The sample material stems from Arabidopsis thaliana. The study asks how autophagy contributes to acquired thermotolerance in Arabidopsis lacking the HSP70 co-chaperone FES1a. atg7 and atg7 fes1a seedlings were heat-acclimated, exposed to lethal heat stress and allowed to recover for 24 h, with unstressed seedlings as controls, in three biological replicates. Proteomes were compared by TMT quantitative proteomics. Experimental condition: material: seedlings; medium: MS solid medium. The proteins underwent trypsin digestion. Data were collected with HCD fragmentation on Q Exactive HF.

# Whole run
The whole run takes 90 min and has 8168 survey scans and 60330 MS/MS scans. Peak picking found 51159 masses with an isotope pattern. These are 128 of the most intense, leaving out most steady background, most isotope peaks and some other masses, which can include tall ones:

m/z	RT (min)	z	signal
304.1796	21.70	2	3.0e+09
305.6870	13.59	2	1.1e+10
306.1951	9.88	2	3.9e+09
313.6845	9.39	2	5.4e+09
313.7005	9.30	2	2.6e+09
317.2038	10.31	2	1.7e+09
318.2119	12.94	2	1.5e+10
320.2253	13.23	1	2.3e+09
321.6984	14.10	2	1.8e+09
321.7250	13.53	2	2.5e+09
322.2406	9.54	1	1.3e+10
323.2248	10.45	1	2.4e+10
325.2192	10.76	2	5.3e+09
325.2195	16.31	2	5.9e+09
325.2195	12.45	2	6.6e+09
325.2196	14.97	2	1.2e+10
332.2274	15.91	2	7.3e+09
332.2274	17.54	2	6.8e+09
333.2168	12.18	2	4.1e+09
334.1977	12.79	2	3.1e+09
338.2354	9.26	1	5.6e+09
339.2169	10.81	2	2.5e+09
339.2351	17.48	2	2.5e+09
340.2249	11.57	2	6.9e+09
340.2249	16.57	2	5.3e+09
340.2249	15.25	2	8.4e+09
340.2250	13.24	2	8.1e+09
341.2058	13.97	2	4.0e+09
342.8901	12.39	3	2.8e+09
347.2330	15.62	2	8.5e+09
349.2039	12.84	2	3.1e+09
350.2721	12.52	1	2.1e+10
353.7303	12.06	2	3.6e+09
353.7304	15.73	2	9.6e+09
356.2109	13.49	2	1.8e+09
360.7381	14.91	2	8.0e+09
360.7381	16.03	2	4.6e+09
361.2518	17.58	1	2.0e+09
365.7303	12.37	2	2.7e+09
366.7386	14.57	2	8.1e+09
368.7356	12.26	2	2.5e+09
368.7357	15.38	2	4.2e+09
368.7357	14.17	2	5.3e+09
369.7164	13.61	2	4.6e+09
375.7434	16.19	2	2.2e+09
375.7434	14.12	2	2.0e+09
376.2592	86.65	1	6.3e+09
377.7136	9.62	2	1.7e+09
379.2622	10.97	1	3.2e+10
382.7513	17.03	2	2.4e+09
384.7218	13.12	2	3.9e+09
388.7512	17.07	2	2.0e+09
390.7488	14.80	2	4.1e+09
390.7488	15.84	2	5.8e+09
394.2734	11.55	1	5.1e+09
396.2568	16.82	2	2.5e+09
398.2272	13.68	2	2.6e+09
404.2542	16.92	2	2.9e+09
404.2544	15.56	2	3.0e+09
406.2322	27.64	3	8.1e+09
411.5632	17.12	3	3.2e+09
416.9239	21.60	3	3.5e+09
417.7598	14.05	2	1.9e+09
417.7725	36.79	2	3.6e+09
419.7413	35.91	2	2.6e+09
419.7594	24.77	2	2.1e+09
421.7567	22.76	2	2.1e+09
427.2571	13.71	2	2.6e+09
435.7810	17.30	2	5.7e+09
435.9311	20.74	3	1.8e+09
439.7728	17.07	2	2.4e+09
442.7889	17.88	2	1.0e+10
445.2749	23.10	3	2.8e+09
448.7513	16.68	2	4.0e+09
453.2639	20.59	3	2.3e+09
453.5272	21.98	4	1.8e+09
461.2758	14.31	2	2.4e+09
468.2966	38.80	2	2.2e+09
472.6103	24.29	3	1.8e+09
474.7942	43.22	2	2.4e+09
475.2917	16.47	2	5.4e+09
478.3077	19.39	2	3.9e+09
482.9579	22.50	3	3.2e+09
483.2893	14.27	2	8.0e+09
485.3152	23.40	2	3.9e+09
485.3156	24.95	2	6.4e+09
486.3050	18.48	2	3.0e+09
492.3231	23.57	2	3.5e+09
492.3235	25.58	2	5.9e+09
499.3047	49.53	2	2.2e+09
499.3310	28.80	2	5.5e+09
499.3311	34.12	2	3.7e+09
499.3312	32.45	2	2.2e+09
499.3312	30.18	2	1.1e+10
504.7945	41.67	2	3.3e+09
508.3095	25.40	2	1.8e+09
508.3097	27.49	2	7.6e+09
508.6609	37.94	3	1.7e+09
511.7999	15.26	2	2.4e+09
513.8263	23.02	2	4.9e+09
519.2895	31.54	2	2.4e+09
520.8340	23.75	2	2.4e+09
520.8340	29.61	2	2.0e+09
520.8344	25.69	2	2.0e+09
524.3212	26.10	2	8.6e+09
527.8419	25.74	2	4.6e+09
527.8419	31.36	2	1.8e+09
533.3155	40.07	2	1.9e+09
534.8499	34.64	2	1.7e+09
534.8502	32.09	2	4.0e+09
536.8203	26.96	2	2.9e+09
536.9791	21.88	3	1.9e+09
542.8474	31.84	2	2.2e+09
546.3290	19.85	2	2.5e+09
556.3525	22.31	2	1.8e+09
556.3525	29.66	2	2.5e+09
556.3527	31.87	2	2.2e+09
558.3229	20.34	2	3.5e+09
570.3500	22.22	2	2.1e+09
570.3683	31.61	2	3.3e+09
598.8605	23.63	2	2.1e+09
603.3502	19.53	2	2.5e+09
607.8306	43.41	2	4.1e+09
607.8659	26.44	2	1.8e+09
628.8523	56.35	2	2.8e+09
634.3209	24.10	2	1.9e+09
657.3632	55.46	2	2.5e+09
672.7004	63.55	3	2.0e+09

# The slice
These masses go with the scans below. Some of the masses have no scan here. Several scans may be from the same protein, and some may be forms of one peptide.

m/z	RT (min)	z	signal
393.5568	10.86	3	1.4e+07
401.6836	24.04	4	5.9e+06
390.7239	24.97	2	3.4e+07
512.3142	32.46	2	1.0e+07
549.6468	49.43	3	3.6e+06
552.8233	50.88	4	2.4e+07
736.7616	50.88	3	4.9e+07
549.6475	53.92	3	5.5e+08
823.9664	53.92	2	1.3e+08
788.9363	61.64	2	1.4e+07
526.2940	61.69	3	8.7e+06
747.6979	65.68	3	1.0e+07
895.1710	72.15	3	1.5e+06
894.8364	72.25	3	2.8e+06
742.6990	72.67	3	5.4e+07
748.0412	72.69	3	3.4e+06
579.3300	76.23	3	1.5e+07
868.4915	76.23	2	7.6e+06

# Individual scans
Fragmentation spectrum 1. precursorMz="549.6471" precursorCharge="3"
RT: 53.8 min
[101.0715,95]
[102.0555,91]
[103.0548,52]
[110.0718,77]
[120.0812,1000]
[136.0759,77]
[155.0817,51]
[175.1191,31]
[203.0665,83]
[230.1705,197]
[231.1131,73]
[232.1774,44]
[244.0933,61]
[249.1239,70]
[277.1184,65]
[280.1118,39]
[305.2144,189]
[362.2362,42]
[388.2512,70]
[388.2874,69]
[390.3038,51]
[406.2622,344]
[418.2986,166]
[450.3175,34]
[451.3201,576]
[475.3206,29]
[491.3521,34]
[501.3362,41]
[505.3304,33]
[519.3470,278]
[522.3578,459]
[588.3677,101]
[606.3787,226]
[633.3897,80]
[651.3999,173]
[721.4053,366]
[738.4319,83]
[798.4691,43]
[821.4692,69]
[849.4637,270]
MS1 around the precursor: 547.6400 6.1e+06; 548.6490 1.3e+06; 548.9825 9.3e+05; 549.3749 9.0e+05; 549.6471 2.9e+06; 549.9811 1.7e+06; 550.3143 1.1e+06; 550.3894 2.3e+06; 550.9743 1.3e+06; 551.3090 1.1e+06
Peak annotations: {"451.3201": "y1", "522.3578": "y2", "651.3999": "y3", "798.4691": "y4", "406.2622": "b1", "519.3470": "b2", "606.3787": "b3", "721.4053": "b4", "849.4637": "b5", "505.3304": "y2-NH3", "633.3897": "y3-H2O", "501.3362": "b2-H2O", "588.3677": "b3-H2O", "491.3521": "a2", "821.4692": "a5", "203.0665": "internal-SD", "244.0933": "internal-DQ", "249.1239": "internal-FE-CO", "277.1184": "internal-FE", "101.0715": "imm(Q)", "102.0555": "imm(E)", "120.0812": "imm(F)", "305.2144": "intact tag"}
Best hit: [+304.2071]-TLSDQFEAK[+304.2071] (confidence 99%)
Protein: Large ribosomal subunit protein eL19x (RPL19A, Q9SRX2) (or a close relative)

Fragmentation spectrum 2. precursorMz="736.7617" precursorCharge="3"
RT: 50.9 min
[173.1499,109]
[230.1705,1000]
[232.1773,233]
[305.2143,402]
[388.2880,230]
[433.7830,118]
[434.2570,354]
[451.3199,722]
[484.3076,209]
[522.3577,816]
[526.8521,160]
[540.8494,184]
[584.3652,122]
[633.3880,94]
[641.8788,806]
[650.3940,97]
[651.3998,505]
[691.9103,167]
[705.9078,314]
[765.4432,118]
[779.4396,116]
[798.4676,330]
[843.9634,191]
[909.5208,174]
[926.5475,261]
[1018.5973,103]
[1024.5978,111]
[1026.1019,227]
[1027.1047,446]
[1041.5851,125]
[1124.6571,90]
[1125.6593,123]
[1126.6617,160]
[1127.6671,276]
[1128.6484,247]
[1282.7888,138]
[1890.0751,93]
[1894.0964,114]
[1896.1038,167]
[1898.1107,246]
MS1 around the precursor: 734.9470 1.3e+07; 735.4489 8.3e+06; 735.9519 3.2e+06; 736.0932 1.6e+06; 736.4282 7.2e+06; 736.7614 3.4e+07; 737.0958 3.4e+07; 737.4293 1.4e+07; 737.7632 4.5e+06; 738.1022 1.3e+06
Relative to scan 1, this peptide measures about 561.34 Da heavier. Recurring here: scan 1's y1, y2, y3 and y4.
Peak annotations: {"451.3199": "y1", "522.3577": "y2", "651.3998": "y3", "798.4676": "y4", "434.2570": "b1", "433.7830": "b2 2+", "484.3076": "b3 2+", "540.8494": "b4 2+", "584.3652": "b5 2+", "641.8788": "b6 2+", "705.9078": "b7 2+", "779.4396": "b8 2+", "843.9634": "b9 2+", "633.3880": "y3-H2O", "305.2143": "intact tag"}
Best hit: [+304.2071]-EK[+304.2071]TLSDQFEAK[+304.2071] (confidence 99%)
Protein: Large ribosomal subunit protein eL19x (RPL19A, Q9SRX2) (or a close relative)

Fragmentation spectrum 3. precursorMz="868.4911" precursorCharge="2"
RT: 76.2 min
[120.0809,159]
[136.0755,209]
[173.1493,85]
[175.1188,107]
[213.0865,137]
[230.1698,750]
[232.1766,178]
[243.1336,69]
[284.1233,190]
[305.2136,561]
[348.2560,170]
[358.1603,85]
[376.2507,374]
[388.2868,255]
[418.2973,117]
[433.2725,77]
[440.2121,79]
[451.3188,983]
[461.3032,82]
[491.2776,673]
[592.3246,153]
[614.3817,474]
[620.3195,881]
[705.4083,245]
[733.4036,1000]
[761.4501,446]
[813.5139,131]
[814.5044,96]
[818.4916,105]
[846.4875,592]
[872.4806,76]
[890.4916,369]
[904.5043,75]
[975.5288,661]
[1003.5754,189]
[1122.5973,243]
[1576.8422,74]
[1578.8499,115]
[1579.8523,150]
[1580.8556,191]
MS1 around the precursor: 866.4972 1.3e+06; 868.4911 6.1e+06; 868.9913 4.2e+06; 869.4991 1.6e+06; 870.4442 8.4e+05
Peak annotations: {"451.3188": "y1", "614.3817": "y2", "761.4501": "y3", "890.4916": "y4", "1003.5754": "y5", "376.2507": "b1", "491.2776": "b2", "620.3195": "b3", "733.4036": "b4", "846.4875": "b5", "975.5288": "b6", "1122.5973": "b7", "872.4806": "y4-H2O", "348.2560": "a1", "592.3246": "a3", "705.4083": "a4", "818.4916": "a5", "243.1336": "internal-EL", "358.1603": "internal-DEL", "120.0809": "imm(F)", "136.0755": "imm(Y)", "305.2136": "intact tag"}
Best hit: [+304.2071]-ADELIEFYK[+304.2071] (confidence 99%)
Protein: Phenylalanine--tRNA ligase beta subunit, cytoplasmic (At1g72550, Q9SGE9)

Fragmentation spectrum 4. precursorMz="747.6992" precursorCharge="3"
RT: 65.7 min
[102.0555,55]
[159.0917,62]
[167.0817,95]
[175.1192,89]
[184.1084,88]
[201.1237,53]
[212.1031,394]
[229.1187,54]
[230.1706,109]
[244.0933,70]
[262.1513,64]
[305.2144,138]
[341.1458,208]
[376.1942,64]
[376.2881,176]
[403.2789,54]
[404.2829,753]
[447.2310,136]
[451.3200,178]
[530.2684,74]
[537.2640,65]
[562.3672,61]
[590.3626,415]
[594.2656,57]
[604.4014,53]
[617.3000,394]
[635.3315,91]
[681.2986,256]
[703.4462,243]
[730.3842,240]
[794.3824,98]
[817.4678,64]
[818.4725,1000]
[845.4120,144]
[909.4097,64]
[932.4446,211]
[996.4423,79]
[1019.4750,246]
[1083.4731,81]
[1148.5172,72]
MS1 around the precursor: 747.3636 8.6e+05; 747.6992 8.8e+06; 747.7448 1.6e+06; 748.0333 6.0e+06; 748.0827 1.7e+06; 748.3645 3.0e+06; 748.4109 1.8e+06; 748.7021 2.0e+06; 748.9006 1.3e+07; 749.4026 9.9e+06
Peak annotations: {"175.1192": "y1", "262.1513": "y2", "376.1942": "y3", "447.2310": "y4", "594.2656": "y5", "681.2986": "y6", "794.3824": "y7", "909.4097": "y8", "996.4423": "y9", "1083.4731": "y10", "404.2829": "b1", "590.3626": "b2", "703.4462": "b3", "818.4725": "b4", "530.2684": "y5-CH4SO", "617.3000": "y6-CH4SO", "730.3842": "y7-CH4SO", "845.4120": "y8-CH4SO", "932.4446": "y9-CH4SO", "1019.4750": "y10-CH4SO", "1148.5172": "y11-CH4SO", "376.2881": "a1", "562.3672": "a2", "184.1084": "internal-PN-CO", "201.1237": "internal-IS", "212.1031": "internal-PN", "229.1187": "internal-LD", "244.0933": "internal-NE", "341.1458": "internal-PNE", "102.0555": "imm(E)", "159.0917": "imm(W)", "305.2144": "intact tag"}
Best hit: [+304.2071]-VWLDPNESSDISM[+15.9949]ANSR (confidence 99%)
Protein: Large ribosomal subunit protein eL19x (RPL19A, Q9SRX2)

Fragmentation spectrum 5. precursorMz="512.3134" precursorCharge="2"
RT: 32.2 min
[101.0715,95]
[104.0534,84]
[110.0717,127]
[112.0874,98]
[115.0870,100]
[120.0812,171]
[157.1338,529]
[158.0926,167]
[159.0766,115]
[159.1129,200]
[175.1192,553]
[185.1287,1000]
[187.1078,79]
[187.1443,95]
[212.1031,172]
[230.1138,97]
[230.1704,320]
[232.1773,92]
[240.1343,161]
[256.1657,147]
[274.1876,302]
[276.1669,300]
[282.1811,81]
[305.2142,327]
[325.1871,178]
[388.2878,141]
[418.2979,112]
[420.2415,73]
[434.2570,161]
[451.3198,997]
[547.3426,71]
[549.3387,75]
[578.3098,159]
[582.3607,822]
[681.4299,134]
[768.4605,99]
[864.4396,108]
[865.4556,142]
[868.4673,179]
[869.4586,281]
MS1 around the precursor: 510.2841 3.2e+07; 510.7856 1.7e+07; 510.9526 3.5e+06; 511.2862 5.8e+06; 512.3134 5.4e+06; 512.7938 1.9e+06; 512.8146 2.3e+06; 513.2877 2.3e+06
Peak annotations: {"451.3198": "y1", "582.3607": "y2", "681.4299": "y3", "768.4605": "y4", "185.1287": "b2", "256.1657": "b3", "325.1871": "b4-H2O", "157.1338": "a2", "159.0766": "internal-AS", "159.1129": "internal-SV-CO", "187.1078": "internal-SV", "212.1031": "internal-AAS-H2O", "230.1138": "internal-AAS", "104.0534": "imm(M)", "305.2142": "intact tag"}
Best hit: LAASVMK[+304.2071] (confidence 98%)
Protein: Large ribosomal subunit protein eL19x (RPL19A, Q9SRX2) (or a close relative)

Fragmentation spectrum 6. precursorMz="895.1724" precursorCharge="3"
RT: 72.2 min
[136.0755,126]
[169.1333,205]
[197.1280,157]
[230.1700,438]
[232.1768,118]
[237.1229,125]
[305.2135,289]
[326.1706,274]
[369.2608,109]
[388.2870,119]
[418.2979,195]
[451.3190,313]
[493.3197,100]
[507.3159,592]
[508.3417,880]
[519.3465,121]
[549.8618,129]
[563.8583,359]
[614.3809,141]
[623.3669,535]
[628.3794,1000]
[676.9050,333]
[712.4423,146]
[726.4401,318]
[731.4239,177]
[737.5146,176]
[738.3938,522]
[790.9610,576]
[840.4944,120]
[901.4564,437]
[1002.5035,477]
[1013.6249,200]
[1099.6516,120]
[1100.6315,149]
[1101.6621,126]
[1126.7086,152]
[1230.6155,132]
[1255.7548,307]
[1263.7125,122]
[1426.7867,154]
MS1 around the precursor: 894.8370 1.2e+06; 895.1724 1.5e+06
Peak annotations: {"451.3190": "y1", "508.3417": "y2", "623.3669": "y3", "738.3938": "y4", "901.4564": "y5", "1002.5035": "y6", "1230.6155": "y8", "737.5146": "b1", "369.2608": "b1 2+", "1013.6249": "b3", "507.3159": "b3 2+", "1126.7086": "b4", "563.8583": "b4 2+", "1255.7548": "b5", "628.3794": "b5 2+", "676.9050": "b6 2+", "726.4401": "b7 2+", "790.9610": "b8 2+", "840.4944": "b9 2+", "169.1333": "internal-PV-CO", "197.1280": "internal-PV", "326.1706": "internal-EPV", "136.0755": "imm(Y)", "305.2135": "intact tag"}
Best hit: [+304.2071]-K[+304.2071]FEIEPVEVTYDDGK[+304.2071] as its M+2 isotope (confidence 99%)
Protein: Phenylalanine--tRNA ligase beta subunit, cytoplasmic (At1g72550, Q9SGE9)

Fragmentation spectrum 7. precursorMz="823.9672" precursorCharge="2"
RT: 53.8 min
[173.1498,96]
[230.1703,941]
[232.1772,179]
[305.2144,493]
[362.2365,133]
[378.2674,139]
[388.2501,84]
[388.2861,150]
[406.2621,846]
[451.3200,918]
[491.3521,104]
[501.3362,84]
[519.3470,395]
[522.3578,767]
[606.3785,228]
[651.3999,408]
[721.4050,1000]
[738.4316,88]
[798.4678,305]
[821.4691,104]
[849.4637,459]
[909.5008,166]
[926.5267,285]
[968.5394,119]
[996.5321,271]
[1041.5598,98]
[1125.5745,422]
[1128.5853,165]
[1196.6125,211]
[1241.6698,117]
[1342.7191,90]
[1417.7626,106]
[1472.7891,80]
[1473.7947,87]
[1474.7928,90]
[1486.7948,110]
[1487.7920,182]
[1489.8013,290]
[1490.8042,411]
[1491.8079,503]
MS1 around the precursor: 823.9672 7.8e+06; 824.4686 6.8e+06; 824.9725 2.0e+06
Same neutral mass as scan 1, in a different charge state and at about the same time. Shared peaks include that scan's b2, b3, b4, b5, y1, y2, y3 and y4.
Peak annotations: {"451.3200": "y1", "522.3578": "y2", "651.3999": "y3", "798.4678": "y4", "926.5267": "y5", "1041.5598": "y6", "1128.5853": "y7", "1241.6698": "y8", "406.2621": "b1", "519.3470": "b2", "606.3785": "b3", "721.4050": "b4", "849.4637": "b5", "996.5321": "b6", "1125.5745": "b7", "1196.6125": "b8", "909.5008": "y5-NH3", "501.3362": "b2-H2O", "378.2674": "a1", "491.3521": "a2", "821.4691": "a5", "968.5394": "a6", "305.2144": "intact tag"}
Best hit: [+304.2071]-TLSDQFEAK[+304.2071] (confidence 99%)
Protein: Large ribosomal subunit protein eL19x (RPL19A, Q9SRX2) (or a close relative)

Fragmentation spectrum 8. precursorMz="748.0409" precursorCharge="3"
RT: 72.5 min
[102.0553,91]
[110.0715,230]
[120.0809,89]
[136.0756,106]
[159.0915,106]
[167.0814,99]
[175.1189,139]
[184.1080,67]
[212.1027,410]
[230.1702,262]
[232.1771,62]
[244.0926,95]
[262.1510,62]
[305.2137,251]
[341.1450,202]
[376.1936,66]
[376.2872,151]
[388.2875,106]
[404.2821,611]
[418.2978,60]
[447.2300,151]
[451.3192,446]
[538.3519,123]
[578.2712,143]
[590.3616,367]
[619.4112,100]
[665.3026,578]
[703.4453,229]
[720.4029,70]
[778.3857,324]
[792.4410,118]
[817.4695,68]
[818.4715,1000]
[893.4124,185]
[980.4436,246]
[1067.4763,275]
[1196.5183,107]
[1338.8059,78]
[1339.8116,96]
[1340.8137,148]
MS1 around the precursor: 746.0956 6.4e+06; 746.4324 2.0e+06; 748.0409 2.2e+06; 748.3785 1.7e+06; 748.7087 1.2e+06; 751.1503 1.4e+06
Peak annotations: {"175.1189": "y1", "262.1510": "y2", "376.1936": "y3", "447.2300": "y4", "578.2712": "y5", "665.3026": "y6", "778.3857": "y7", "893.4124": "y8", "980.4436": "y9", "1067.4763": "y10", "1196.5183": "y11", "404.2821": "b1", "590.3616": "b2", "703.4453": "b3", "818.4715": "b4", "376.2872": "a1", "244.0926": "internal-NE", "102.0553": "imm(E)", "159.0915": "imm(W)", "305.2137": "intact tag"}
Best hit: [+304.2071]-VWLDP[+15.9949]NESSDISMANSR as its M+1 isotope (confidence 90%)
Protein: Large ribosomal subunit protein eL19x (RPL19A, Q9SRX2)

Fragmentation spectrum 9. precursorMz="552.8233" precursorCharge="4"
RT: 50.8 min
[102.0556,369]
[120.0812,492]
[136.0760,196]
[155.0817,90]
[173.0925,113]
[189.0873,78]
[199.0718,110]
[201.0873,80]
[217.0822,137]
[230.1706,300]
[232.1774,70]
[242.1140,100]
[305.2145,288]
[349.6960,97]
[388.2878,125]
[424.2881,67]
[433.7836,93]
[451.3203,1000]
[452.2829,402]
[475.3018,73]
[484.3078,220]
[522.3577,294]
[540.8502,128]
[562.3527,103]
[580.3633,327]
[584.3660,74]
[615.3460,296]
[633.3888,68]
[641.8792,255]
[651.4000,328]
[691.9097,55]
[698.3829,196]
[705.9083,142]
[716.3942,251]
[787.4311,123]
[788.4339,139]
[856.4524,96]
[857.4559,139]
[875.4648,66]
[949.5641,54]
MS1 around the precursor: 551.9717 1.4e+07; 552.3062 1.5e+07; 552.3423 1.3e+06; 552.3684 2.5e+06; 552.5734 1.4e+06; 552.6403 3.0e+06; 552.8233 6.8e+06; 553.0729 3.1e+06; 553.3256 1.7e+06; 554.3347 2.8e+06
Same neutral mass as scan 2, in a different charge state and at about the same time. The peaks in common include scan 2's b3 2+, b4 2+, b5 2+, b6 2+, b7 2+, y1, y2 and y3.
Peak annotations: {"451.3203": "y1", "522.3577": "y2", "651.4000": "y3", "433.7836": "b2 2+", "484.3078": "b3 2+", "540.8502": "b4 2+", "584.3660": "b5 2+", "641.8792": "b6 2+", "705.9083": "b7 2+", "633.3888": "y3-H2O", "475.3018": "b3-H2O 2+", "173.0925": "internal-EA-CO", "201.0873": "internal-EA", "102.0556": "imm(E)", "120.0812": "imm(F)", "305.2145": "intact tag"}
Best hit: [+304.2071]-EK[+304.2071]TLSDQFEAK[+304.2071] (confidence 99%)
Protein: Large ribosomal subunit protein eL19x (RPL19A, Q9SRX2) (or a close relative)

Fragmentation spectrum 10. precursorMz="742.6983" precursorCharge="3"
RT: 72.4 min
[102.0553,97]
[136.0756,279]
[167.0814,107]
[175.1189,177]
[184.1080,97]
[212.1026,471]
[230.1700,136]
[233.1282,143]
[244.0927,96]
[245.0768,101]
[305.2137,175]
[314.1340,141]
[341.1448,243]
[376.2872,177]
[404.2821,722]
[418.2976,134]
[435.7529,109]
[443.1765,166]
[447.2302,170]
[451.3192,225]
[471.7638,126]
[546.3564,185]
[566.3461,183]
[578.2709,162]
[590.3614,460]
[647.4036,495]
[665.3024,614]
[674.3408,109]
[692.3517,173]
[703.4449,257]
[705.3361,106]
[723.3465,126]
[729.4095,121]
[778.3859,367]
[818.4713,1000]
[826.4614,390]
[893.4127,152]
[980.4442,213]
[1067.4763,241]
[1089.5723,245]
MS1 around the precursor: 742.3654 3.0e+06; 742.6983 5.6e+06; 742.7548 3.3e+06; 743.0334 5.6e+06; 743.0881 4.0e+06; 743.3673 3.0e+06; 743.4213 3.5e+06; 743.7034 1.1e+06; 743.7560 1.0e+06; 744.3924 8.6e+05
Peak annotations: {"175.1189": "y1", "447.2302": "y4", "578.2709": "y5", "665.3024": "y6", "778.3859": "y7", "893.4127": "y8", "980.4442": "y9", "1067.4763": "y10", "404.2821": "b1", "590.3614": "b2", "703.4449": "b3", "818.4713": "b4", "376.2872": "a1", "184.1080": "internal-PN-CO", "212.1026": "internal-PN", "244.0927": "internal-NE", "341.1448": "internal-PNE", "102.0553": "imm(E)", "305.2137": "intact tag"}
Best hit: [+304.2071]-VWLDPNESSDISMANSR as its M+1 isotope (confidence 90%); alternatively [+304.2071]-VWLDPN[+0.9840]ESSDISMANSR (confidence 5%)
The 1 Da shift has two readings: isotope or deamidation.
Protein: Large ribosomal subunit protein eL19x (RPL19A, Q9SRX2)

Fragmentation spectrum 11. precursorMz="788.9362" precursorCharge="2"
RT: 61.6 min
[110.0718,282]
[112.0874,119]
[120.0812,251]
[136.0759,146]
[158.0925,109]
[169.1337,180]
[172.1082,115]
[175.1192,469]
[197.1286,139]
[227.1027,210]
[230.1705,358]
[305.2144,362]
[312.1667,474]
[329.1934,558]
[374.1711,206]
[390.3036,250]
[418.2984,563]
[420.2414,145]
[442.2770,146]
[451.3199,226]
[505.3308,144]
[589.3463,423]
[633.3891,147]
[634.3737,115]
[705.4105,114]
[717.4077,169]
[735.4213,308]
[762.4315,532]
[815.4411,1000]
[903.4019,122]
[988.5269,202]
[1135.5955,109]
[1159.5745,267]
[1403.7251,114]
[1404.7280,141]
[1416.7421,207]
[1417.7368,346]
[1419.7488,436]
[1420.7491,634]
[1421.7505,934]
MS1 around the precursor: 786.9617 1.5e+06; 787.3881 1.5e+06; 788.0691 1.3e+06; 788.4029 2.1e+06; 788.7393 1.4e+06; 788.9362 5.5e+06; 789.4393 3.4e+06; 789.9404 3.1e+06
Peak annotations: {"175.1192": "y1", "329.1934": "y3", "442.2770": "y4", "589.3463": "y5", "815.4411": "y7", "1159.5745": "y10", "418.2984": "b1", "505.3308": "b2", "633.3891": "b3", "762.4315": "b4", "988.5269": "b6", "1135.5955": "b7", "158.0925": "y1-NH3", "312.1667": "y3-NH3", "390.3036": "a1", "227.1027": "internal-EP", "374.1711": "internal-PEF", "112.0874": "imm(R-NH3)", "120.0812": "imm(F)", "305.2144": "intact tag"}
Best hit: [+304.2071]-LSQEPEFLPGR (confidence 99%)
Protein: Phenylalanine--tRNA ligase beta subunit, cytoplasmic (At1g72550, Q9SGE9)

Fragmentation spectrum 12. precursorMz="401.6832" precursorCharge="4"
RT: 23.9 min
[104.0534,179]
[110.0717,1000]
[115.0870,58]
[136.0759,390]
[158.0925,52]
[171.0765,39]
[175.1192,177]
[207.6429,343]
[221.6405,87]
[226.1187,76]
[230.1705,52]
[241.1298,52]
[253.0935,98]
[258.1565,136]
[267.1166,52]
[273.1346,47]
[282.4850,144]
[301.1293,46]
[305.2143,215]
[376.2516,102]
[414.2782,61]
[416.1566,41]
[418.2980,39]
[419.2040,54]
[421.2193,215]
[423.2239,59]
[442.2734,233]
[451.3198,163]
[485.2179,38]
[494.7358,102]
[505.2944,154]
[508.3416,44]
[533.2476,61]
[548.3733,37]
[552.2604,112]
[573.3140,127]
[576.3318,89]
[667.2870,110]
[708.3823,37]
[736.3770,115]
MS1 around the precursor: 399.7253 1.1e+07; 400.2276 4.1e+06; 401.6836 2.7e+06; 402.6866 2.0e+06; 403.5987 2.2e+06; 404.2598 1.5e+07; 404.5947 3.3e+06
Peak annotations: {"175.1192": "y1", "485.2179": "y3", "442.2734": "b1", "221.6405": "b1 2+", "573.3140": "b2", "736.3770": "b3", "494.7358": "b5 2+", "158.0925": "y1-NH3", "258.1565": "y2-CH4SO", "421.2193": "y3-CH4SO", "552.2604": "y4-CH4SO", "667.2870": "y5-CH4SO", "414.2782": "a1", "708.3823": "a3", "253.0935": "internal-HD", "273.1346": "internal-YH-CO", "301.1293": "internal-YH", "416.1566": "internal-YHD", "104.0534": "imm(M)", "110.0717": "imm(H)", "136.0759": "imm(Y)", "305.2143": "intact tag"}
Best hit: [+304.2071]-HMYHDMYM[+15.9949]R (confidence 80%); alternatively [+304.2071]-HMYHDM[+15.9949]YMR (confidence 20%)
Localization is not certain.
Protein: Large ribosomal subunit protein eL19x (RPL19A, Q9SRX2)

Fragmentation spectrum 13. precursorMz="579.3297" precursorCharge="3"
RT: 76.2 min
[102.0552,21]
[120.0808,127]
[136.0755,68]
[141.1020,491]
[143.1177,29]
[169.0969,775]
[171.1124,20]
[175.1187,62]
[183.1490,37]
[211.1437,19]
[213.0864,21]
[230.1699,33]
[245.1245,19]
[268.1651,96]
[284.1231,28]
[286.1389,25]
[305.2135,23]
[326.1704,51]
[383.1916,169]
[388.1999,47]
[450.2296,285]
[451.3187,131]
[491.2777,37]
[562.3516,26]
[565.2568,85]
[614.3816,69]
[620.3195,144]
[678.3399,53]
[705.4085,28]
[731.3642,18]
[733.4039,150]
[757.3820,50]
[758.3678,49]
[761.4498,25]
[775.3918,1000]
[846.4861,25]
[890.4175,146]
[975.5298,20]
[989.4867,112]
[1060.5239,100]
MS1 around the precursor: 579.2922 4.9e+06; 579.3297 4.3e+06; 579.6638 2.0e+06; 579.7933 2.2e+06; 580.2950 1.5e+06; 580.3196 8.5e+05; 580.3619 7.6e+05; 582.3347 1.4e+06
The same neutral mass as scan 3, at another charge and at about the same time. Recurring here: that scan's b2, b3, b4, b5, b6, y1, y2 and y3.
Peak annotations: {"451.3187": "y1", "614.3816": "y2", "761.4498": "y3", "491.2777": "b2", "620.3195": "b3", "733.4039": "b4", "846.4861": "b5", "975.5298": "b6", "705.4085": "a4", "102.0552": "imm(E)", "120.0808": "imm(F)", "136.0755": "imm(Y)", "305.2135": "intact tag"}
Best hit: [+304.2071]-ADELIEFYK[+304.2071] (confidence 99%)
Protein: Phenylalanine--tRNA ligase beta subunit, cytoplasmic (At1g72550, Q9SGE9)

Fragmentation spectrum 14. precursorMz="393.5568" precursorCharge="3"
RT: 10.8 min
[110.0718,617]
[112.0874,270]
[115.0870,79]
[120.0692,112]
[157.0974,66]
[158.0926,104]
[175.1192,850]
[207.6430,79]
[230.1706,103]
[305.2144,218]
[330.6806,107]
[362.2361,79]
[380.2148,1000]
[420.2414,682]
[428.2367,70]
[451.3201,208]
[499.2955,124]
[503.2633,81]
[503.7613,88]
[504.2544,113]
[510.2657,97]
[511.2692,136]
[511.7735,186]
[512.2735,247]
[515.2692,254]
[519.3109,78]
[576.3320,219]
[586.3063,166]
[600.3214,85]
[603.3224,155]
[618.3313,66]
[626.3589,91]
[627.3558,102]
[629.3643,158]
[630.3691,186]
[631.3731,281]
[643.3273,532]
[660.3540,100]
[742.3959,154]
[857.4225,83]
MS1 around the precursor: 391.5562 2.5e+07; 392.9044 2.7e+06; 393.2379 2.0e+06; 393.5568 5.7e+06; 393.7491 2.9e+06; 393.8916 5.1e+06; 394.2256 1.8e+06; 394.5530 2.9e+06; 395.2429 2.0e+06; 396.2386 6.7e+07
Peak annotations: {"175.1192": "y1", "660.3540": "y6", "330.6806": "y6 2+", "380.2148": "y7 2+", "420.2414": "b1", "519.3109": "b2", "576.3320": "b3", "158.0926": "y1-NH3", "428.2367": "y3-NH3", "515.2692": "y4-NH3", "586.3063": "y5-NH3", "643.3273": "y6-NH3", "742.3959": "y7-NH3", "629.3643": "b4-H2O", "157.0974": "internal-VG", "112.0874": "imm(R-NH3)", "305.2144": "intact tag"}
Best hit: [+304.2071]-DVGASNRR (confidence 99%)
Protein: Phenylalanine--tRNA ligase beta subunit, cytoplasmic (At1g72550, Q9SGE9)

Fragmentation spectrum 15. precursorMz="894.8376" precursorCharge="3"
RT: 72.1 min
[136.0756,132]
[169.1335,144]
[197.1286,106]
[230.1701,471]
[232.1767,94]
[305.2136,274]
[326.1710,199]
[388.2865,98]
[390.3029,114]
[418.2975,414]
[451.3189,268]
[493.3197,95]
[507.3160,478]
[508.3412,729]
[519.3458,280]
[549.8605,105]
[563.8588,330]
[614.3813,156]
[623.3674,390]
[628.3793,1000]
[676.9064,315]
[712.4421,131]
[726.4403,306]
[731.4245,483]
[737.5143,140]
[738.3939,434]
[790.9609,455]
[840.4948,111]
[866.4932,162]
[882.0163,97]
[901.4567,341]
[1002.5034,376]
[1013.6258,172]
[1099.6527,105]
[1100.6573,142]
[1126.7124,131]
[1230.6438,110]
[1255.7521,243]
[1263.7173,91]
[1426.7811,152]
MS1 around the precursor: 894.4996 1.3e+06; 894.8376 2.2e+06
Peak annotations: {"451.3189": "y1", "508.3412": "y2", "623.3674": "y3", "738.3939": "y4", "901.4567": "y5", "1002.5034": "y6", "737.5143": "b1", "1013.6258": "b3", "507.3160": "b3 2+", "1126.7124": "b4", "563.8588": "b4 2+", "1255.7521": "b5", "628.3793": "b5 2+", "676.9064": "b6 2+", "726.4403": "b7 2+", "790.9609": "b8 2+", "840.4948": "b9 2+", "882.0163": "b10-H2O 2+", "169.1335": "internal-PV-CO", "197.1286": "internal-PV", "326.1710": "internal-EPV", "136.0756": "imm(Y)", "305.2136": "intact tag"}
Best hit: [+304.2071]-K[+304.2071]FEIEPVEVTYDDGK[+304.2071] as its M+1 isotope (confidence 99%)
Protein: Phenylalanine--tRNA ligase beta subunit, cytoplasmic (At1g72550, Q9SGE9)

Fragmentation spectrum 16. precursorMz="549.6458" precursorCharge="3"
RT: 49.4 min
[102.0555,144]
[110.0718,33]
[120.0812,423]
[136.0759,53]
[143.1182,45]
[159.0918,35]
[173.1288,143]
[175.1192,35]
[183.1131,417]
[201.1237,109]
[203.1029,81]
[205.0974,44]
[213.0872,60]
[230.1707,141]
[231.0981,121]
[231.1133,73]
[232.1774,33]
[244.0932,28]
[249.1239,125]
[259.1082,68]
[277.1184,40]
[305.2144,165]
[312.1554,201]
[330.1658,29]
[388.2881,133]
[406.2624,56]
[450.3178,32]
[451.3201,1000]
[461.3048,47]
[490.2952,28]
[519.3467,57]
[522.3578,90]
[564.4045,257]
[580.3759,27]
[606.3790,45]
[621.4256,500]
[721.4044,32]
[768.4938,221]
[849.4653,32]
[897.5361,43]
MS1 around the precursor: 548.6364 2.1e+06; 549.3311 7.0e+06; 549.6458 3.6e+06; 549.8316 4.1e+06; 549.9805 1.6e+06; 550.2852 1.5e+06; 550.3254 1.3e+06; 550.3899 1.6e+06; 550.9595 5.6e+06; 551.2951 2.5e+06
The same precursor as scan 1, but 4 min earlier. Shared peaks include that scan's b1, b2, b3, b4, b5, y1 and y2.
Peak annotations: {"451.3201": "y1", "522.3578": "y2", "406.2624": "b1", "519.3467": "b2", "606.3790": "b3", "721.4044": "b4", "849.4653": "b5", "102.0555": "imm(E)", "120.0812": "imm(F)", "305.2144": "intact tag"}
Best hit: [+304.2071]-TLSDQFEAK[+304.2071] (confidence 99%)
Protein: Large ribosomal subunit protein eL19x (RPL19A, Q9SRX2) (or a close relative)

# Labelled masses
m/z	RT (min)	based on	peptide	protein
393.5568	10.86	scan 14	[+304.2071]-DVGASNRR	At1g72550
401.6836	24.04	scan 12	[+304.2071]-HMYHDMYM[+15.9949]R (site uncertain)	RPL19A
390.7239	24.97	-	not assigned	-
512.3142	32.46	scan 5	LAASVMK[+304.2071]	RPL19A (or a close relative)
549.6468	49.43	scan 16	[+304.2071]-TLSDQFEAK[+304.2071]	RPL19A (or a close relative)
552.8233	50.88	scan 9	[+304.2071]-EK[+304.2071]TLSDQFEAK[+304.2071]	RPL19A (or a close relative)
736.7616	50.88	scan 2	[+304.2071]-EK[+304.2071]TLSDQFEAK[+304.2071]	RPL19A (or a close relative)
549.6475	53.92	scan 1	[+304.2071]-TLSDQFEAK[+304.2071]	RPL19A (or a close relative)
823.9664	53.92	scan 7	[+304.2071]-TLSDQFEAK[+304.2071]	RPL19A (or a close relative)
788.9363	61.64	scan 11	[+304.2071]-LSQEPEFLPGR	At1g72550
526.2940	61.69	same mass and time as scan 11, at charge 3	[+304.2071]-LSQEPEFLPGR	At1g72550
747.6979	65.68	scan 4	[+304.2071]-VWLDPNESSDISM[+15.9949]ANSR	RPL19A
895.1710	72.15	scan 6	[+304.2071]-K[+304.2071]FEIEPVEVTYDDGK[+304.2071] as its M+2 isotope	At1g72550
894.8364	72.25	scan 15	[+304.2071]-K[+304.2071]FEIEPVEVTYDDGK[+304.2071] as its M+1 isotope	At1g72550
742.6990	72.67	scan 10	[+304.2071]-VWLDPNESSDISMANSR as its M+1 isotope	RPL19A
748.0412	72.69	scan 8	[+304.2071]-VWLDP[+15.9949]NESSDISMANSR as its M+1 isotope	RPL19A
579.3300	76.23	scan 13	[+304.2071]-ADELIEFYK[+304.2071]	At1g72550
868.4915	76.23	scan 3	[+304.2071]-ADELIEFYK[+304.2071]	At1g72550

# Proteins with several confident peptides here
- Scans 1, 2, 4, 5, 7, 8, 9, 10, 12 and 16: 5 peptides of Large ribosomal subunit protein eL19x (RPL19A, Q9SRX2). These scans cover residues 10-16, 22-38, 118-126 and 152-162 of its 214 residues. 3 of the peptides could also come from a close relative.
- Scans 3, 6, 11, 13, 14 and 15: 4 peptides of Phenylalanine--tRNA ligase beta subunit, cytoplasmic (At1g72550, Q9SGE9). These scans cover residues 195-203, 282-296, 488-495 and 546-556 of its 598 residues.